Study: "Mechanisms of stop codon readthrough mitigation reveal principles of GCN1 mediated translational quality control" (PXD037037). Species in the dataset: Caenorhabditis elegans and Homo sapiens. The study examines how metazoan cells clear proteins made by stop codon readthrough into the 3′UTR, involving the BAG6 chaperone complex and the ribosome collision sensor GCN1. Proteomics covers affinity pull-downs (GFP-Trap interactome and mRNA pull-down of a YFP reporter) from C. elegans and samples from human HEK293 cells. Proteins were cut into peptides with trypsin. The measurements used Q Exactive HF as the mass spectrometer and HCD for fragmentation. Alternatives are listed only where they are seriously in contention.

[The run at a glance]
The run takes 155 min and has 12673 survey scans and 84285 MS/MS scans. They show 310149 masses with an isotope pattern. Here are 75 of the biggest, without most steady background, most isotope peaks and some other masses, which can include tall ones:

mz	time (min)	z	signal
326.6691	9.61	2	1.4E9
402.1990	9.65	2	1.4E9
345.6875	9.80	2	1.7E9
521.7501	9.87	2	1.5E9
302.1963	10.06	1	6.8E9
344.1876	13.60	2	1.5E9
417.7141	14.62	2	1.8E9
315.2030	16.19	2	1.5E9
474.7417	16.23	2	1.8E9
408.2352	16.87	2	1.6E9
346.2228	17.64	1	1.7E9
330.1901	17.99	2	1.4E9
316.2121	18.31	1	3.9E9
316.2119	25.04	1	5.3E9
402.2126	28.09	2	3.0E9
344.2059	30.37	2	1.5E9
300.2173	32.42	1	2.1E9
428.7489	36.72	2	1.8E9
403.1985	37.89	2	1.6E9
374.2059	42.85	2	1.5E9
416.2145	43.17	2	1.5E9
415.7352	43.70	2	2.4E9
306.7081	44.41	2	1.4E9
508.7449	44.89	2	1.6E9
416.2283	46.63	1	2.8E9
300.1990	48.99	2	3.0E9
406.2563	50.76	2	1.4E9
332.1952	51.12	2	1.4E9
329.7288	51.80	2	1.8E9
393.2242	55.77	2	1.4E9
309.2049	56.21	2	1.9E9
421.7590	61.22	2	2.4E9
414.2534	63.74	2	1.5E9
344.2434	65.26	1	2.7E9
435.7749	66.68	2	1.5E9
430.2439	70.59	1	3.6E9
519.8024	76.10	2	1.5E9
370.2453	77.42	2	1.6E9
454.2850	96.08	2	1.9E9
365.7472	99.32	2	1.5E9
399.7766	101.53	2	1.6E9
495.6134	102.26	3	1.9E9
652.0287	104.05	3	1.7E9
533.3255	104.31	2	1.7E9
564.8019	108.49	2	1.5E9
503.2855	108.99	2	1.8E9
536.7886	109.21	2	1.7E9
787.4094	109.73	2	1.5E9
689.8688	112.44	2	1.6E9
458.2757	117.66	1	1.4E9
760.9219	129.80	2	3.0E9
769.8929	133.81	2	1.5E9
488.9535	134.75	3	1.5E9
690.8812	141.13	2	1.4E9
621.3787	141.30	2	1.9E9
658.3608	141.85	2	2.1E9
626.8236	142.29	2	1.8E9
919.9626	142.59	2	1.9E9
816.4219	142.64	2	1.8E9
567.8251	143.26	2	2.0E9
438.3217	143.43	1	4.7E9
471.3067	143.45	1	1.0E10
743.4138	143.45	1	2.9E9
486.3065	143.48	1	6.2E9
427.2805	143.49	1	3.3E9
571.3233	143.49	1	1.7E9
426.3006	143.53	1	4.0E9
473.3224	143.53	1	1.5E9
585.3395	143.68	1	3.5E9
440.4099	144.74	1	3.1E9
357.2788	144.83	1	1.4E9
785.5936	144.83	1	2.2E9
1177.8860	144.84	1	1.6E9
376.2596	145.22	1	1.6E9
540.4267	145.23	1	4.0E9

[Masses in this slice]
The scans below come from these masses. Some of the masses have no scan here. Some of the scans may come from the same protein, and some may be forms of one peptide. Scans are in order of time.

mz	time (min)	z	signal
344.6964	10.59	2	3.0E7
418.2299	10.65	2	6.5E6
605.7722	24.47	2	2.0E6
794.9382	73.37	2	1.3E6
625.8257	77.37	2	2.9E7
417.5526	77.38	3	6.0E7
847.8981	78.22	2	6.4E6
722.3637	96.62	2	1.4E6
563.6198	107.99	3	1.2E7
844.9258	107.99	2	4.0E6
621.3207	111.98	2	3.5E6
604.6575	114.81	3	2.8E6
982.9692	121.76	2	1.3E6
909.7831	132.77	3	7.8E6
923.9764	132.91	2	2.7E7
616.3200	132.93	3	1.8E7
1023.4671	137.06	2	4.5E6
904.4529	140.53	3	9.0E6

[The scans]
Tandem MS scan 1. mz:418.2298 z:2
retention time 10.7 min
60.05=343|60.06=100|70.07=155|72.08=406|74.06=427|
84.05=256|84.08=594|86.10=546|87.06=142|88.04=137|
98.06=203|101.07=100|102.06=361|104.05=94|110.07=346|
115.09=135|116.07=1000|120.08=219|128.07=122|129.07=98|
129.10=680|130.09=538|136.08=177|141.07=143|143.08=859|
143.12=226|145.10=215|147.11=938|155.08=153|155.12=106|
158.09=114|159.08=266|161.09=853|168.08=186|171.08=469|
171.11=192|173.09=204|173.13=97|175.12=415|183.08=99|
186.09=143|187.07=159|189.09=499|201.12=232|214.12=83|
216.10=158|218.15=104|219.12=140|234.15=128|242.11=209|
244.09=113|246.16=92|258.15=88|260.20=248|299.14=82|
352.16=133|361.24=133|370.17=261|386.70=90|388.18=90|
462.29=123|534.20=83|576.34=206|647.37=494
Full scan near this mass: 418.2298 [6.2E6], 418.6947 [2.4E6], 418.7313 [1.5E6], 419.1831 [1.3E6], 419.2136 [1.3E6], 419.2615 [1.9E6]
Sequences that fit:
1. STANTTIK - 99%
From: Sodium/potassium-transporting ATPase subunit beta (nkb-2, Q9XUG9)
Ions assigned: 147.11: y1, 260.20: y2, 361.24: y3, 462.29: y4, 576.34: y5, 647.37: y6, 189.09: b2, 129.10: y1-H2O, 130.09: y1-NH3, 171.08: b2-H2O, 242.11: b3-H2O, 60.05: a1, 161.09: a2, 388.18: int. TANT, 74.06: Imm-T, 84.08: Imm-K-NH3, 86.10: Imm-L/I, 87.06: Imm-N

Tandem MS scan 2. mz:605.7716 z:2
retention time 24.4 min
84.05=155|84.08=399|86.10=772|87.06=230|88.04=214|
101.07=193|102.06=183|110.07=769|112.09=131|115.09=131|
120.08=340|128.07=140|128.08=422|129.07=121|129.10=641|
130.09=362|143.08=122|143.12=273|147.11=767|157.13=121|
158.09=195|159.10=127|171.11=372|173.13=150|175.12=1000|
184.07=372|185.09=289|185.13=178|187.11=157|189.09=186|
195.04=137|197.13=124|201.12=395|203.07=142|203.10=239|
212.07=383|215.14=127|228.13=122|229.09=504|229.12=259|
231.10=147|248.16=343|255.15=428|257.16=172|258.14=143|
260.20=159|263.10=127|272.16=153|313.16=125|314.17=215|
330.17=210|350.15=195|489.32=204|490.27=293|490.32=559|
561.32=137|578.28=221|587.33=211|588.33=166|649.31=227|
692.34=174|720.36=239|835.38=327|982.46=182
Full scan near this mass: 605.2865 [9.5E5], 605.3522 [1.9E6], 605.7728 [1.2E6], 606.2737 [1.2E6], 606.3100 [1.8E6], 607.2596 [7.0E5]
Sequences that fit:
1. NNFDAASNETK - 99%
From: Endocytosis protein RME-8 (rme-8, G5ED36)
Ions assigned: 147.11: y1, 248.16: y2, 578.28: y5, 649.31: y6, 720.36: y7, 835.38: y8, 982.46: y9, 229.09: b2, 129.10: y1-H2O, 130.09: y1-NH3, 212.07: b2-NH3, 87.06: a1, 84.05: Imm-E-H2O, 84.08: Imm-K-NH3, 88.04: Imm-D, 102.06: Imm-E, 120.08: Imm-F

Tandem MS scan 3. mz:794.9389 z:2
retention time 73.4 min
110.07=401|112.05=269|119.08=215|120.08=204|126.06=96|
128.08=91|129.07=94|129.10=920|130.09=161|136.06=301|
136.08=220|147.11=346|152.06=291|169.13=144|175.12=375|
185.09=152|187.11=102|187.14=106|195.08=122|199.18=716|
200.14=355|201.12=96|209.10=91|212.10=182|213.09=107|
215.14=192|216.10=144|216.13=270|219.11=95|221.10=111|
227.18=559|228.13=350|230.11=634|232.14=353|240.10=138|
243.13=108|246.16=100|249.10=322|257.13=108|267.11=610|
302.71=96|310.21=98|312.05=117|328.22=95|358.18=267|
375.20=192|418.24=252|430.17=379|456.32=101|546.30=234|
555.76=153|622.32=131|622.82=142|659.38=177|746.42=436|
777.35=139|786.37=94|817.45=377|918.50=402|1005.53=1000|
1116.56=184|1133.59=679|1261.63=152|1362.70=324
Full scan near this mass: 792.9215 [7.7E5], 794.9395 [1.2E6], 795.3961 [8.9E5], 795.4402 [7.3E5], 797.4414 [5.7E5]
Sequences that fit:
1. LITQQSTASIQSVGR - 99%
From: Sodium/potassium-transporting ATPase subunit beta (nkb-2, Q9XUG9)
Ions assigned: 175.12: y1, 232.14: y2, 418.24: y4, 546.30: y5, 659.38: y6, 746.42: y7, 817.45: y8, 918.50: y9, 1005.53: y10, 1133.59: y11, 1362.70: y13, 227.18: b2, 328.22: b3, 1116.56: y11-NH3, 622.32: y12-H2O 2+, 310.21: b3-H2O, 199.18: a2, 187.11: int. SV, 187.14: int. IT-CO, 201.12: int. SI, 212.10: int. TQ-H2O, 215.14: int. IT, 216.10: int. QS, 230.11: int. TQ, 257.13: int. QQ, 358.18: int. TQQ, 622.82: y12-H2O 2+ iso1

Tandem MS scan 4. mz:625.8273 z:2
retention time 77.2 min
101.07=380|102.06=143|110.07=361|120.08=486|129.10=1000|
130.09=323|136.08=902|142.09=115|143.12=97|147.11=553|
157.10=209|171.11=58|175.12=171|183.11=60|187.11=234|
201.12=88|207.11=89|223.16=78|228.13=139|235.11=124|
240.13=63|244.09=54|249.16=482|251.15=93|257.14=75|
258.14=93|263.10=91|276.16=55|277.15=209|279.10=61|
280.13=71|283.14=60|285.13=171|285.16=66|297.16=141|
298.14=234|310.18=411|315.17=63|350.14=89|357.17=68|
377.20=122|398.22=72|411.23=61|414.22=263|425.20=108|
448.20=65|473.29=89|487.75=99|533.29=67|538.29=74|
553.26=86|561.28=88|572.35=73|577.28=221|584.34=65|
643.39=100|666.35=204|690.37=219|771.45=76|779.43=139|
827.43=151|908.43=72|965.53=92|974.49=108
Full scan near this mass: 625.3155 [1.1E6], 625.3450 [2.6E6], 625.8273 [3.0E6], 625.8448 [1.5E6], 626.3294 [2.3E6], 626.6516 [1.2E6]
Sequences that fit:
1. LYFHIAETEK - 99%
From: GOLD domain-containing protein (tmed-4, Q9U1Z4)
Ions assigned: 147.11: y1, 276.16: y2, 377.20: y3, 577.28: y5, 690.37: y6, 827.43: y7, 414.22: y7 2+, 974.49: y8, 487.75: y8 2+, 277.15: b2, 561.28: b4, 129.10: y1-H2O, 130.09: y1-NH3, 258.14: y2-H2O, 249.16: a2, 533.29: a4, 223.16: int. HI-CO, 251.15: int. HI, 257.14: int. FH-CO, 285.13: int. FH, 398.22: int. FHI, 448.20: int. YFH, 102.06: Imm-E, 110.07: Imm-H, 120.08: Imm-F, 136.08: Imm-Y

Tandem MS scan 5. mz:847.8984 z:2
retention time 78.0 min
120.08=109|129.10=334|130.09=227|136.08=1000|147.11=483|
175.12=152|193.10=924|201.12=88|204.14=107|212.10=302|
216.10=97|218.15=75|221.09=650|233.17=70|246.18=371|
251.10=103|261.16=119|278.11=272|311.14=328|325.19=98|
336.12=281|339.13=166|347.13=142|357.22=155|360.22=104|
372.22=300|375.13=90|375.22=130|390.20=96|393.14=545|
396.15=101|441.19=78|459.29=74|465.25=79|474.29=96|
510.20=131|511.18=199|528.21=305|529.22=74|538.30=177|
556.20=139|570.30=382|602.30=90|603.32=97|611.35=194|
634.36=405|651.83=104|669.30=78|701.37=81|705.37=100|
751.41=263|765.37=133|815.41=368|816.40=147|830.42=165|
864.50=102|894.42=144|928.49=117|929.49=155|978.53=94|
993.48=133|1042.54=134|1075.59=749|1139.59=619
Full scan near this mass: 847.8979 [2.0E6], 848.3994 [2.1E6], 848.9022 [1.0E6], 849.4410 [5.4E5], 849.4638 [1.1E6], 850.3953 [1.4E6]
Sequences that fit:
1. GYGDYPNIGM[+15.9949]HVEVK - 99%
From: GOLD domain-containing protein (tmed-4, Q9U1Z4)
Ions assigned: 147.11: y1, 246.18: y2, 375.22: y3, 474.29: y4, 611.35: y5, 815.41: y7, 928.49: y8, 1042.54: y9, 1139.59: y10, 570.30: y10 2+, 651.83: y11 2+, 221.09: b2, 278.11: b3, 393.14: b4, 556.20: b5, 129.10: y1-H2O, 130.09: y1-NH3, 357.22: y3-H2O, 751.41: y7-CH4SO, 864.50: y8-CH4SO, 978.53: y9-CH4SO, 1075.59: y10-CH4SO, 538.30: y10-CH4SO 2+, 375.13: b4-H2O, 193.10: a2, 528.21: a5, 212.10: int. PN, 325.19: int. PNI, 336.12: int. YGD, 441.19: int. GM[+15.9949]HV, 465.25: int. HVEV, 136.08: Imm-Y

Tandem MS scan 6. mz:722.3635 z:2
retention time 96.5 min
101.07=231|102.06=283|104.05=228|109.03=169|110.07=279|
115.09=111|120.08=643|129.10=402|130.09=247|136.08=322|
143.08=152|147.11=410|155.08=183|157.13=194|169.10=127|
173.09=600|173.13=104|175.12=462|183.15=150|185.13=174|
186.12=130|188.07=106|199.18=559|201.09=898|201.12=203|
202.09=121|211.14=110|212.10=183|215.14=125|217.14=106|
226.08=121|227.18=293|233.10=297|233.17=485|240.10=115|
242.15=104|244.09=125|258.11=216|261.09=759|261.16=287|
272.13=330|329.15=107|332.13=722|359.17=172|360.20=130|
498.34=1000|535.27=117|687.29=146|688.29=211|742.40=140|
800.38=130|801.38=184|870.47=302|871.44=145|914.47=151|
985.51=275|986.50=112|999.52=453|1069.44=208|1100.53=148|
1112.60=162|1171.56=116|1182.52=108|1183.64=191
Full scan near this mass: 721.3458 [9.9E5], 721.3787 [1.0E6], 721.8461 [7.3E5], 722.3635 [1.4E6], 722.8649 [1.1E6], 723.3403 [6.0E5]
Sequences that fit:
1. MEALEQEDPIIR - 99%
From: CCR4-NOT transcription complex subunit 11 (ntl-11, Q9NA34)
Ions assigned: 175.12: y1, 498.34: y4, 742.40: y6, 870.47: y7, 999.52: y8, 1112.60: y9, 1183.64: y10, 261.09: b2, 332.13: b3, 233.10: a2, 101.07: Imm-Q, 102.06: Imm-E, 104.05: Imm-M

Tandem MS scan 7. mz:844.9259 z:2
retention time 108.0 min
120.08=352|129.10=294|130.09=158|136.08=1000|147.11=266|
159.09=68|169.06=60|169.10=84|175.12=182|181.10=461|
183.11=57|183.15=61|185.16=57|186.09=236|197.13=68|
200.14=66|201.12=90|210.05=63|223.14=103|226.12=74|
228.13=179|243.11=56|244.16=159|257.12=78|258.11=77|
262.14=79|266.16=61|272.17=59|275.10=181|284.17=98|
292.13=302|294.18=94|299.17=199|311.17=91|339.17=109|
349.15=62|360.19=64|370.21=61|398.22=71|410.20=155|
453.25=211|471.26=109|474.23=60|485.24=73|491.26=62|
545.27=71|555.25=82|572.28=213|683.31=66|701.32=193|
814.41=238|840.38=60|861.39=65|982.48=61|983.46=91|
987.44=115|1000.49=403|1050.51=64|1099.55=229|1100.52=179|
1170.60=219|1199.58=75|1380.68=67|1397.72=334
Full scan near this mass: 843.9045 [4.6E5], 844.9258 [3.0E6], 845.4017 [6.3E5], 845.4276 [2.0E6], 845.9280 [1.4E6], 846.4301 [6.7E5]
Sequences that fit:
1. YQGGLAVWLESSNHK - 99%
From: Cytochrome c oxidase subunit 1 (ctc-1, P24893)
Ions assigned: 147.11: y1, 284.17: y2, 398.22: y3, 485.24: y4, 572.28: y5, 701.32: y6, 814.41: y7, 1000.49: y8, 1099.55: y9, 1170.60: y10, 1397.72: y13, 292.13: b2, 349.15: b3, 129.10: y1-H2O, 130.09: y1-NH3, 266.16: y2-H2O, 555.25: y5-NH3, 683.31: y6-H2O, 982.48: y8-H2O, 983.46: y8-NH3, 275.10: b2-NH3, 186.09: int. QG, 228.13: int. GGL, 243.11: int. QGG, 299.17: int. GGLA, 136.08: Imm-Y, 159.09: Imm-W

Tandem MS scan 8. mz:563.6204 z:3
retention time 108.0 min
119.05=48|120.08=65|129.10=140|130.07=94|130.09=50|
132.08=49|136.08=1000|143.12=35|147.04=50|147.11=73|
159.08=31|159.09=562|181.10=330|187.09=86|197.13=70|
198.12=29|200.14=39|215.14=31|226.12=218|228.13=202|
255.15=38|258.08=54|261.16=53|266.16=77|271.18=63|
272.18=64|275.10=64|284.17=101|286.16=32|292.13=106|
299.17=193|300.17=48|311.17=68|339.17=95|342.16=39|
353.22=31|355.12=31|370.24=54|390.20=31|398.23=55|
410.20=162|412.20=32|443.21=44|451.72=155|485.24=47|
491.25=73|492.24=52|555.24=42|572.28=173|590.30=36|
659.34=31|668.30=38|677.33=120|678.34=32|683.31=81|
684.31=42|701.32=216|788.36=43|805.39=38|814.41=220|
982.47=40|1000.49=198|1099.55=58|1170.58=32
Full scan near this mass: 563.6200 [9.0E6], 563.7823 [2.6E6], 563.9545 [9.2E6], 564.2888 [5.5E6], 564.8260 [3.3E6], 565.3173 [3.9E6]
The same neutral mass as scan 7, at another charge and at about the same time. Recurring here: scan 7's y1, y2, y4, y5, y6, y7, y8 and y9.
Sequences that fit:
1. YQGGLAVWLESSNHK - 99%
From: Cytochrome c oxidase subunit 1 (ctc-1, P24893)
Ions assigned: 147.11: y1, 284.17: y2, 485.24: y4, 572.28: y5, 701.32: y6, 814.41: y7, 1000.49: y8, 1099.55: y9, 292.13: b2, 590.30: b6, 129.10: y1-H2O, 130.09: y1-NH3, 266.16: y2-H2O, 683.31: y6-H2O, 342.16: y6-H2O 2+, 982.47: y8-H2O, 492.24: y8-NH3 2+, 275.10: b2-NH3, 228.13: int. GGL, 272.18: int. WL-CO, 286.16: int. VW, 299.17: int. GGLA, 300.17: int. WL, 136.08: Imm-Y, 159.09: Imm-W

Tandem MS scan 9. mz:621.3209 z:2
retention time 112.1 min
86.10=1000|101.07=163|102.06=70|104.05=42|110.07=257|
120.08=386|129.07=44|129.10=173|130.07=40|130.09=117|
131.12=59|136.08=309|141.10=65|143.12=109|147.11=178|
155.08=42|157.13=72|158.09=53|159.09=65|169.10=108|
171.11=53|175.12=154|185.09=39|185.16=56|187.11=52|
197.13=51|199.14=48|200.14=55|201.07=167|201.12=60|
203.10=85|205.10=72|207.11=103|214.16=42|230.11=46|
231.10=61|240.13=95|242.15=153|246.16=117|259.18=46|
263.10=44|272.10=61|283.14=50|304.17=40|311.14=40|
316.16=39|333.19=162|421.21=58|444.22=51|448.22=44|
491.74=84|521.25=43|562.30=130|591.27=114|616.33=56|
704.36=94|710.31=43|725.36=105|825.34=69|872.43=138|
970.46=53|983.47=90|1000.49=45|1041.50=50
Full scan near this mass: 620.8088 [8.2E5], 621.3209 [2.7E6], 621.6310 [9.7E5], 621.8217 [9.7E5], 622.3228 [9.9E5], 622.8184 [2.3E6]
Sequences that fit:
1. AGIQFYTQWK - 99%
From: Probable methylmalonate-semialdehyde/malonate-semialdehyde dehydrogenase [acylating], mitochondrial (alh-8, P52713)
Ions assigned: 147.11: y1, 333.19: y2, 562.30: y4, 725.36: y5, 872.43: y6, 1000.49: y7, 129.07: b2, 242.15: b3, 129.10: y1-H2O, 130.09: y1-NH3, 316.16: y2-NH3, 444.22: y3-NH3, 983.47: y7-NH3, 491.74: y7-H2O 2+, 101.07: a2, 214.16: a3, 143.12: int. GI-CO, 171.11: int. GI, 230.11: int. TQ, 283.14: int. FY-CO, 311.14: int. FY, 86.10: Imm-L/I, 120.08: Imm-F, 136.08: Imm-Y, 159.09: Imm-W

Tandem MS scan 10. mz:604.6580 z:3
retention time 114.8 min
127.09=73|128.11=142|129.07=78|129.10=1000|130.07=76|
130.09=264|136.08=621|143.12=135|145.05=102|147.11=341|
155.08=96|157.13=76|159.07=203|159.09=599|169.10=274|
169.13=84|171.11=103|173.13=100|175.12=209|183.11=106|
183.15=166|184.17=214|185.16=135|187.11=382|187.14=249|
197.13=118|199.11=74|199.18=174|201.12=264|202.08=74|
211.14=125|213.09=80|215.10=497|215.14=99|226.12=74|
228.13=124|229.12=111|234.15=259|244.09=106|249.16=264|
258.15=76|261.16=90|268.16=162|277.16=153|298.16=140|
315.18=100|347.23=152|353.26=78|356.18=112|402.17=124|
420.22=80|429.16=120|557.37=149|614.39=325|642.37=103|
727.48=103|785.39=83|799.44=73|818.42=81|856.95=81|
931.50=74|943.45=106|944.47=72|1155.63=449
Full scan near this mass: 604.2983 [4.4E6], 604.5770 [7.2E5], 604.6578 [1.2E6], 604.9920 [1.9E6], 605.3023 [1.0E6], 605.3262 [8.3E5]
Sequences that fit:
1. VN[+0.9840]AGWKPDTDIGPLISK - 99%
From: Probable methylmalonate-semialdehyde/malonate-semialdehyde dehydrogenase [acylating], mitochondrial (alh-8, P52713)
Ions assigned: 147.11: y1, 234.15: y2, 347.23: y3, 557.37: y5, 614.39: y6, 1155.63: y11, 642.37: y12 2+, 799.44: y15 2+, 856.95: y16 2+, 215.10: b2, 129.10: y1-H2O, 130.09: y1-NH3, 187.11: a2, 258.15: a3, 244.09: int. N[+0.9840]AG, 268.16: int. IGP, 429.16: int. PDTD, 159.09: Imm-W

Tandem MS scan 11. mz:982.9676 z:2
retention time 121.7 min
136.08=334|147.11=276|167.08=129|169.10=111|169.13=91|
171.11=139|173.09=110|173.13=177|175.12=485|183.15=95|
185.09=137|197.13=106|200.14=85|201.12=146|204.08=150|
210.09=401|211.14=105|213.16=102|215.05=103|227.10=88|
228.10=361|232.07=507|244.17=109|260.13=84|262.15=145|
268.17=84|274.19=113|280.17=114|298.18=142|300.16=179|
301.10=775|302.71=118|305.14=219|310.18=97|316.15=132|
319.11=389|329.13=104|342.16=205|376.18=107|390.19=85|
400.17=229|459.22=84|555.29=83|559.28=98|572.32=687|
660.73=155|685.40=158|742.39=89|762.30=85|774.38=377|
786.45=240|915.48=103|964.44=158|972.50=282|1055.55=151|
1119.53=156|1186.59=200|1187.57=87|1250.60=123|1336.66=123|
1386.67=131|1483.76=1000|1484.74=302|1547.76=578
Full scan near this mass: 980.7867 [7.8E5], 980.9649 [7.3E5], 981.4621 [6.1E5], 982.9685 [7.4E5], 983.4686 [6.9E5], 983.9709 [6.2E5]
Sequences that fit:
1. AC[+57.0215]SVPSLMM[+15.9949]GETLPNVSR - 90%
2. AC[+57.0215]SVPSLM[+15.9949]MGETLPNVSR - 10%
Same sequence; the site is what is uncertain.
From: Probable methylmalonate-semialdehyde/malonate-semialdehyde dehydrogenase [acylating], mitochondrial (alh-8, P52713)
Ions assigned, taking the likeliest candidate: 175.12: y1, 262.15: y2, 572.32: y5, 685.40: y6, 786.45: y7, 915.48: y8, 972.50: y9, 1119.53: y10, 1250.60: y11, 1547.76: y14, 774.38: y14 2+, 232.07: b2, 319.11: b3, 555.29: y5-NH3, 1055.55: y10-CH4SO, 1186.59: y11-CH4SO, 1483.76: y14-CH4SO, 301.10: b3-H2O, 400.17: b4-H2O, 204.08: a2, 167.08: int. PS-H2O, 169.13: int. VP-CO, 173.13: int. SL-CO, 183.15: int. LP-CO, 185.09: int. PS, 197.13: int. VP, 201.12: int. SL, 211.14: int. LP, 280.17: int. PSL-H2O, 298.18: int. PSL

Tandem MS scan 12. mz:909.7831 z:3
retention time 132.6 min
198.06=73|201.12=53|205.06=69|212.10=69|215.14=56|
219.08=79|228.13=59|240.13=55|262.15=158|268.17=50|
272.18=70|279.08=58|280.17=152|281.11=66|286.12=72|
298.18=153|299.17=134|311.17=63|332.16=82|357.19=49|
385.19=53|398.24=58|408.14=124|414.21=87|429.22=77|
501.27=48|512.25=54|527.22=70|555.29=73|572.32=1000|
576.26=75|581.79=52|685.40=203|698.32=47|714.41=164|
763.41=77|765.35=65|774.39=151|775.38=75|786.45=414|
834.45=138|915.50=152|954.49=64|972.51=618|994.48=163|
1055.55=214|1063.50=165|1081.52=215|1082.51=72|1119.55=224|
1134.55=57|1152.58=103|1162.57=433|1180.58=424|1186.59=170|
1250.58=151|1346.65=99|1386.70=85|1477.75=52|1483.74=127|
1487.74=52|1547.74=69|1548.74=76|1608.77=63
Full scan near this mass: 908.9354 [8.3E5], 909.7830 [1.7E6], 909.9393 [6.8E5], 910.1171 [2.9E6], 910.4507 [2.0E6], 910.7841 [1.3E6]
Compared with scan 11, this peptide measures about 762.41 Da heavier. Shared peaks include that scan's y6, y7, y8, y9, y10, y11, y14 and y14 2+. Moved by the same mass: scan 11's b2 to 994.48 (b9 here), b3 to 1081.52 (b10 here).
Sequences that fit:
1. GLQVVEHAC[+57.0215]SVPSLMM[+15.9949]GETLPNVSR - 98%
From: Probable methylmalonate-semialdehyde/malonate-semialdehyde dehydrogenase [acylating], mitochondrial (alh-8, P52713)
Ions assigned: 262.15: y2, 572.32: y5, 685.40: y6, 786.45: y7, 915.50: y8, 972.51: y9, 1119.55: y10, 1250.58: y11, 1547.74: y14, 774.39: y14 2+, 299.17: b3, 398.24: b4, 763.41: b7, 834.45: b8, 994.48: b9, 1081.52: b10, 1180.58: b11, 1477.75: b14, 1608.77: b15, 555.29: y5-NH3, 954.49: y9-H2O, 1055.55: y10-CH4SO, 1186.59: y11-CH4SO, 1386.70: y13-CH4SO, 1063.50: b10-H2O, 1162.57: b11-H2O, 581.79: b11-H2O 2+, 1346.65: b13-H2O, 201.12: int. SL, 205.06: int. M[+15.9949]G, 212.10: int. PN, 215.14: int. TL, 228.13: int. QV, 279.08: int. MM[+15.9949], 280.17: int. PSL-H2O, 298.18: int. PSL, 311.17: int. PNV, 332.16: int. SLM, 429.22: int. PSLM, 576.26: int. PSLMM[+15.9949], 1548.74: y14 iso1

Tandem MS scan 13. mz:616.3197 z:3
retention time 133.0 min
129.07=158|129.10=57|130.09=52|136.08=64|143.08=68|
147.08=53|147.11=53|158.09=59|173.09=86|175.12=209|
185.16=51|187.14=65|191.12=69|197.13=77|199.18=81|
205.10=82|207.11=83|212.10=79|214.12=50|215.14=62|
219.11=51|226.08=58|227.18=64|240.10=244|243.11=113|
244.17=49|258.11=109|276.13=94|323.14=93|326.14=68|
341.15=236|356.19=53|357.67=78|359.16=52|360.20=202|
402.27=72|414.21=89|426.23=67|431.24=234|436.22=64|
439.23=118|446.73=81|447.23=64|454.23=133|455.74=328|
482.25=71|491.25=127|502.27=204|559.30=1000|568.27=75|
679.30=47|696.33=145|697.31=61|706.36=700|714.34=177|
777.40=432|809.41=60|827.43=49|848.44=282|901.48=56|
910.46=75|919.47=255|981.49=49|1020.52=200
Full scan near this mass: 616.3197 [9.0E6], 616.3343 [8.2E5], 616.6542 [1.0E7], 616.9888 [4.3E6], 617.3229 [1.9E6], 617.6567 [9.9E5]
Sequences that fit:
1. EQTLNQLTAAAFGAAGQR - 99%
From: Probable methylmalonate-semialdehyde/malonate-semialdehyde dehydrogenase [acylating], mitochondrial (alh-8, P52713)
Ions assigned: 175.12: y1, 360.20: y3, 431.24: y4, 502.27: y5, 559.30: y6, 706.36: y7, 777.40: y8, 848.44: y9, 919.47: y10, 1020.52: y11, 258.11: b2, 359.16: b3, 714.34: b6, 827.43: b7, 158.09: y1-NH3, 414.21: y4-NH3, 240.10: b2-H2O, 341.15: b3-H2O, 454.23: b4-H2O, 568.27: b5-H2O, 696.33: b6-H2O, 697.31: b6-NH3, 809.41: b7-H2O, 910.46: b8-H2O, 981.49: b9-H2O, 129.07: int. GA, 143.08: int. AA, 173.09: int. TA, 187.14: int. TL-CO, 191.12: int. AF-CO, 197.13: int. TL-H2O, 205.10: int. FG, 214.12: int. AAA, 215.14: int. TL, 219.11: int. AF, 243.11: int. NQ, 276.13: int. AFG, 356.19: int. LNQ

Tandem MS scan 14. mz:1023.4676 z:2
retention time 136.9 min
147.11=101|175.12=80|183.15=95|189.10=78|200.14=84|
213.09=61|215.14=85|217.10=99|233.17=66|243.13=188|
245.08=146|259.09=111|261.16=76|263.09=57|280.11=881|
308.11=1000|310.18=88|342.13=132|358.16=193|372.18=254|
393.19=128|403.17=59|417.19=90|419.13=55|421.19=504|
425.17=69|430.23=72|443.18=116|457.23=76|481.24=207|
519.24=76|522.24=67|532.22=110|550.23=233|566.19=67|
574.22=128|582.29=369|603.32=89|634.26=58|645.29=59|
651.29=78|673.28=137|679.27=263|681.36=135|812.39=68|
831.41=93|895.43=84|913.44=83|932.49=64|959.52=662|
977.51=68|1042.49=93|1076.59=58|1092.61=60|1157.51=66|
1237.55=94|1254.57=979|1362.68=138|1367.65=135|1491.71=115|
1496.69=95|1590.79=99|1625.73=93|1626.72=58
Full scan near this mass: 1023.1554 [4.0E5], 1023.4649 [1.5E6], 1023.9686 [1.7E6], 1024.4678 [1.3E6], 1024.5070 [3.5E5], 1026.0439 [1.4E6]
Sequences that fit:
1. C[+57.0215]FIEEIPDETMVTGNYK - 99%
From: GOLD domain-containing protein (tmed-4, Q9U1Z4)
Ions assigned: 147.11: y1, 310.18: y2, 481.24: y4, 582.29: y5, 681.36: y6, 812.39: y7, 913.44: y8, 457.23: y8 2+, 1042.49: y9, 1157.51: y10, 1254.57: y11, 1367.65: y12, 1496.69: y13, 1625.73: y14, 308.11: b2, 421.19: b3, 550.23: b4, 679.27: b5, 895.43: y8-H2O, 1237.55: y11-NH3, 532.22: b4-H2O, 280.11: a2, 393.19: a3, 522.24: a4, 651.29: a5, 213.09: int. PD, 215.14: int. IE-CO, 233.17: int. FI-CO, 243.13: int. IE, 245.08: int. DE, 259.09: int. EE, 261.16: int. FI, 342.13: int. PDE, 372.18: int. IEE, 443.18: int. PDET, 519.24: int. FIEE, 574.22: int. PDETM, 673.28: int. PDETMV

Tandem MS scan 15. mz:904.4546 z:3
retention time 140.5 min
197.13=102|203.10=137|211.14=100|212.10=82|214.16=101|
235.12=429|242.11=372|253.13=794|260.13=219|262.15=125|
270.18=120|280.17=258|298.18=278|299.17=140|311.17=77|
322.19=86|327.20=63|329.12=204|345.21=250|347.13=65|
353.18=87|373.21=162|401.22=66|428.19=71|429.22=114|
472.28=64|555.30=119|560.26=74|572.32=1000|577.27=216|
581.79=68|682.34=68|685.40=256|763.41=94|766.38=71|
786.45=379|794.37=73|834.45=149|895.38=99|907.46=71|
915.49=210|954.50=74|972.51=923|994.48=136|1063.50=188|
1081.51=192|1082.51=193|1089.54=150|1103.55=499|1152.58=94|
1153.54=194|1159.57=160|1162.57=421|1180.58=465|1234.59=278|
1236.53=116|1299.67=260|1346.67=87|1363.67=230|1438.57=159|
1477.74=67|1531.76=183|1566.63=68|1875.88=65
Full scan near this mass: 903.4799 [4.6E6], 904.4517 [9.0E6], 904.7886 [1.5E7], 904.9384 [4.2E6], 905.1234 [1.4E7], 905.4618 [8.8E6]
Compared with scan 12, this peptide measures about 15.99 Da lighter. Shared peaks include that scan's b11, b14, y2, y5, y6, y7, y8 and y9. Moved by the same mass, divided by the ion's charge: scan 12's y10 to 1103.55, y11 to 1234.59, y14 to 1531.76, y14 2+ to 766.38.
Sequences that fit:
1. GLQVVEHAC[+57.0215]SVPSLMMGETLPNVSR - 99%
From: Probable methylmalonate-semialdehyde/malonate-semialdehyde dehydrogenase [acylating], mitochondrial (alh-8, P52713)
Ions assigned: 262.15: y2, 572.32: y5, 685.40: y6, 786.45: y7, 915.49: y8, 972.51: y9, 1103.55: y10, 1234.59: y11, 1531.76: y14, 766.38: y14 2+, 299.17: b3, 763.41: b7, 834.45: b8, 994.48: b9, 1081.51: b10, 1180.58: b11, 1477.74: b14, 954.50: y9-H2O, 1063.50: b10-H2O, 1162.57: b11-H2O, 581.79: b11-H2O 2+, 1152.58: a11, 197.13: int. VP, 211.14: int. LP, 212.10: int. PN, 280.17: int. PSL-H2O, 298.18: int. PSL, 311.17: int. PNV, 327.20: int. QVV, 429.22: int. PSLM, 560.26: int. PSLMM, 1082.51: b10 iso1

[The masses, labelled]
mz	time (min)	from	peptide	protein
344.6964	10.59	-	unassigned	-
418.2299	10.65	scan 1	STANTTIK	nkb-2
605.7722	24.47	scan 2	NNFDAASNETK	rme-8
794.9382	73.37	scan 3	LITQQSTASIQSVGR	nkb-2
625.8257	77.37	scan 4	LYFHIAETEK	tmed-4
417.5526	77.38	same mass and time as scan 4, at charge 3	LYFHIAETEK	tmed-4
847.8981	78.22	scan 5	GYGDYPNIGM[+15.9949]HVEVK	tmed-4
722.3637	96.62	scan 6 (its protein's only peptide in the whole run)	MEALEQEDPIIR	ntl-11 (rests on one peptide)
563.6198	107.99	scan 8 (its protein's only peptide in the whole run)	YQGGLAVWLESSNHK	ctc-1 (rests on one peptide)
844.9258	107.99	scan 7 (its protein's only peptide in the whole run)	YQGGLAVWLESSNHK	ctc-1 (rests on one peptide)
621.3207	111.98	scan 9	AGIQFYTQWK	alh-8
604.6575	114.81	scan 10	VN[+0.9840]AGWKPDTDIGPLISK	alh-8
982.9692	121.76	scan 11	AC[+57.0215]SVPSLMM[+15.9949]GETLPNVSR (site uncertain)	alh-8
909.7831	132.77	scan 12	GLQVVEHAC[+57.0215]SVPSLMM[+15.9949]GETLPNVSR	alh-8
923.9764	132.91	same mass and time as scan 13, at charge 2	EQTLNQLTAAAFGAAGQR	alh-8
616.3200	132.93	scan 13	EQTLNQLTAAAFGAAGQR	alh-8
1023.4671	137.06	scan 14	C[+57.0215]FIEEIPDETMVTGNYK	tmed-4
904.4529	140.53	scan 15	GLQVVEHAC[+57.0215]SVPSLMMGETLPNVSR	alh-8

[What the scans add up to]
- Scans 1 and 3: 2 peptides of Sodium/potassium-transporting ATPase subunit beta (nkb-2, Q9XUG9). These scans cover residues 56-63 and 71-85 of its 374 residues.
- Scans 4, 5 and 14: 3 peptides of GOLD domain-containing protein (tmed-4, Q9U1Z4). These scans cover residues 17-26, 28-44 and 54-68 of its 211 residues.
- Scans 9, 10, 11, 12, 13 and 15: 5 peptides of Probable methylmalonate-semialdehyde/malonate-semialdehyde dehydrogenase [acylating], mitochondrial (alh-8, P52713). These scans cover residues 131-155, 289-306, 335-351 and 491-500 of its 523 residues.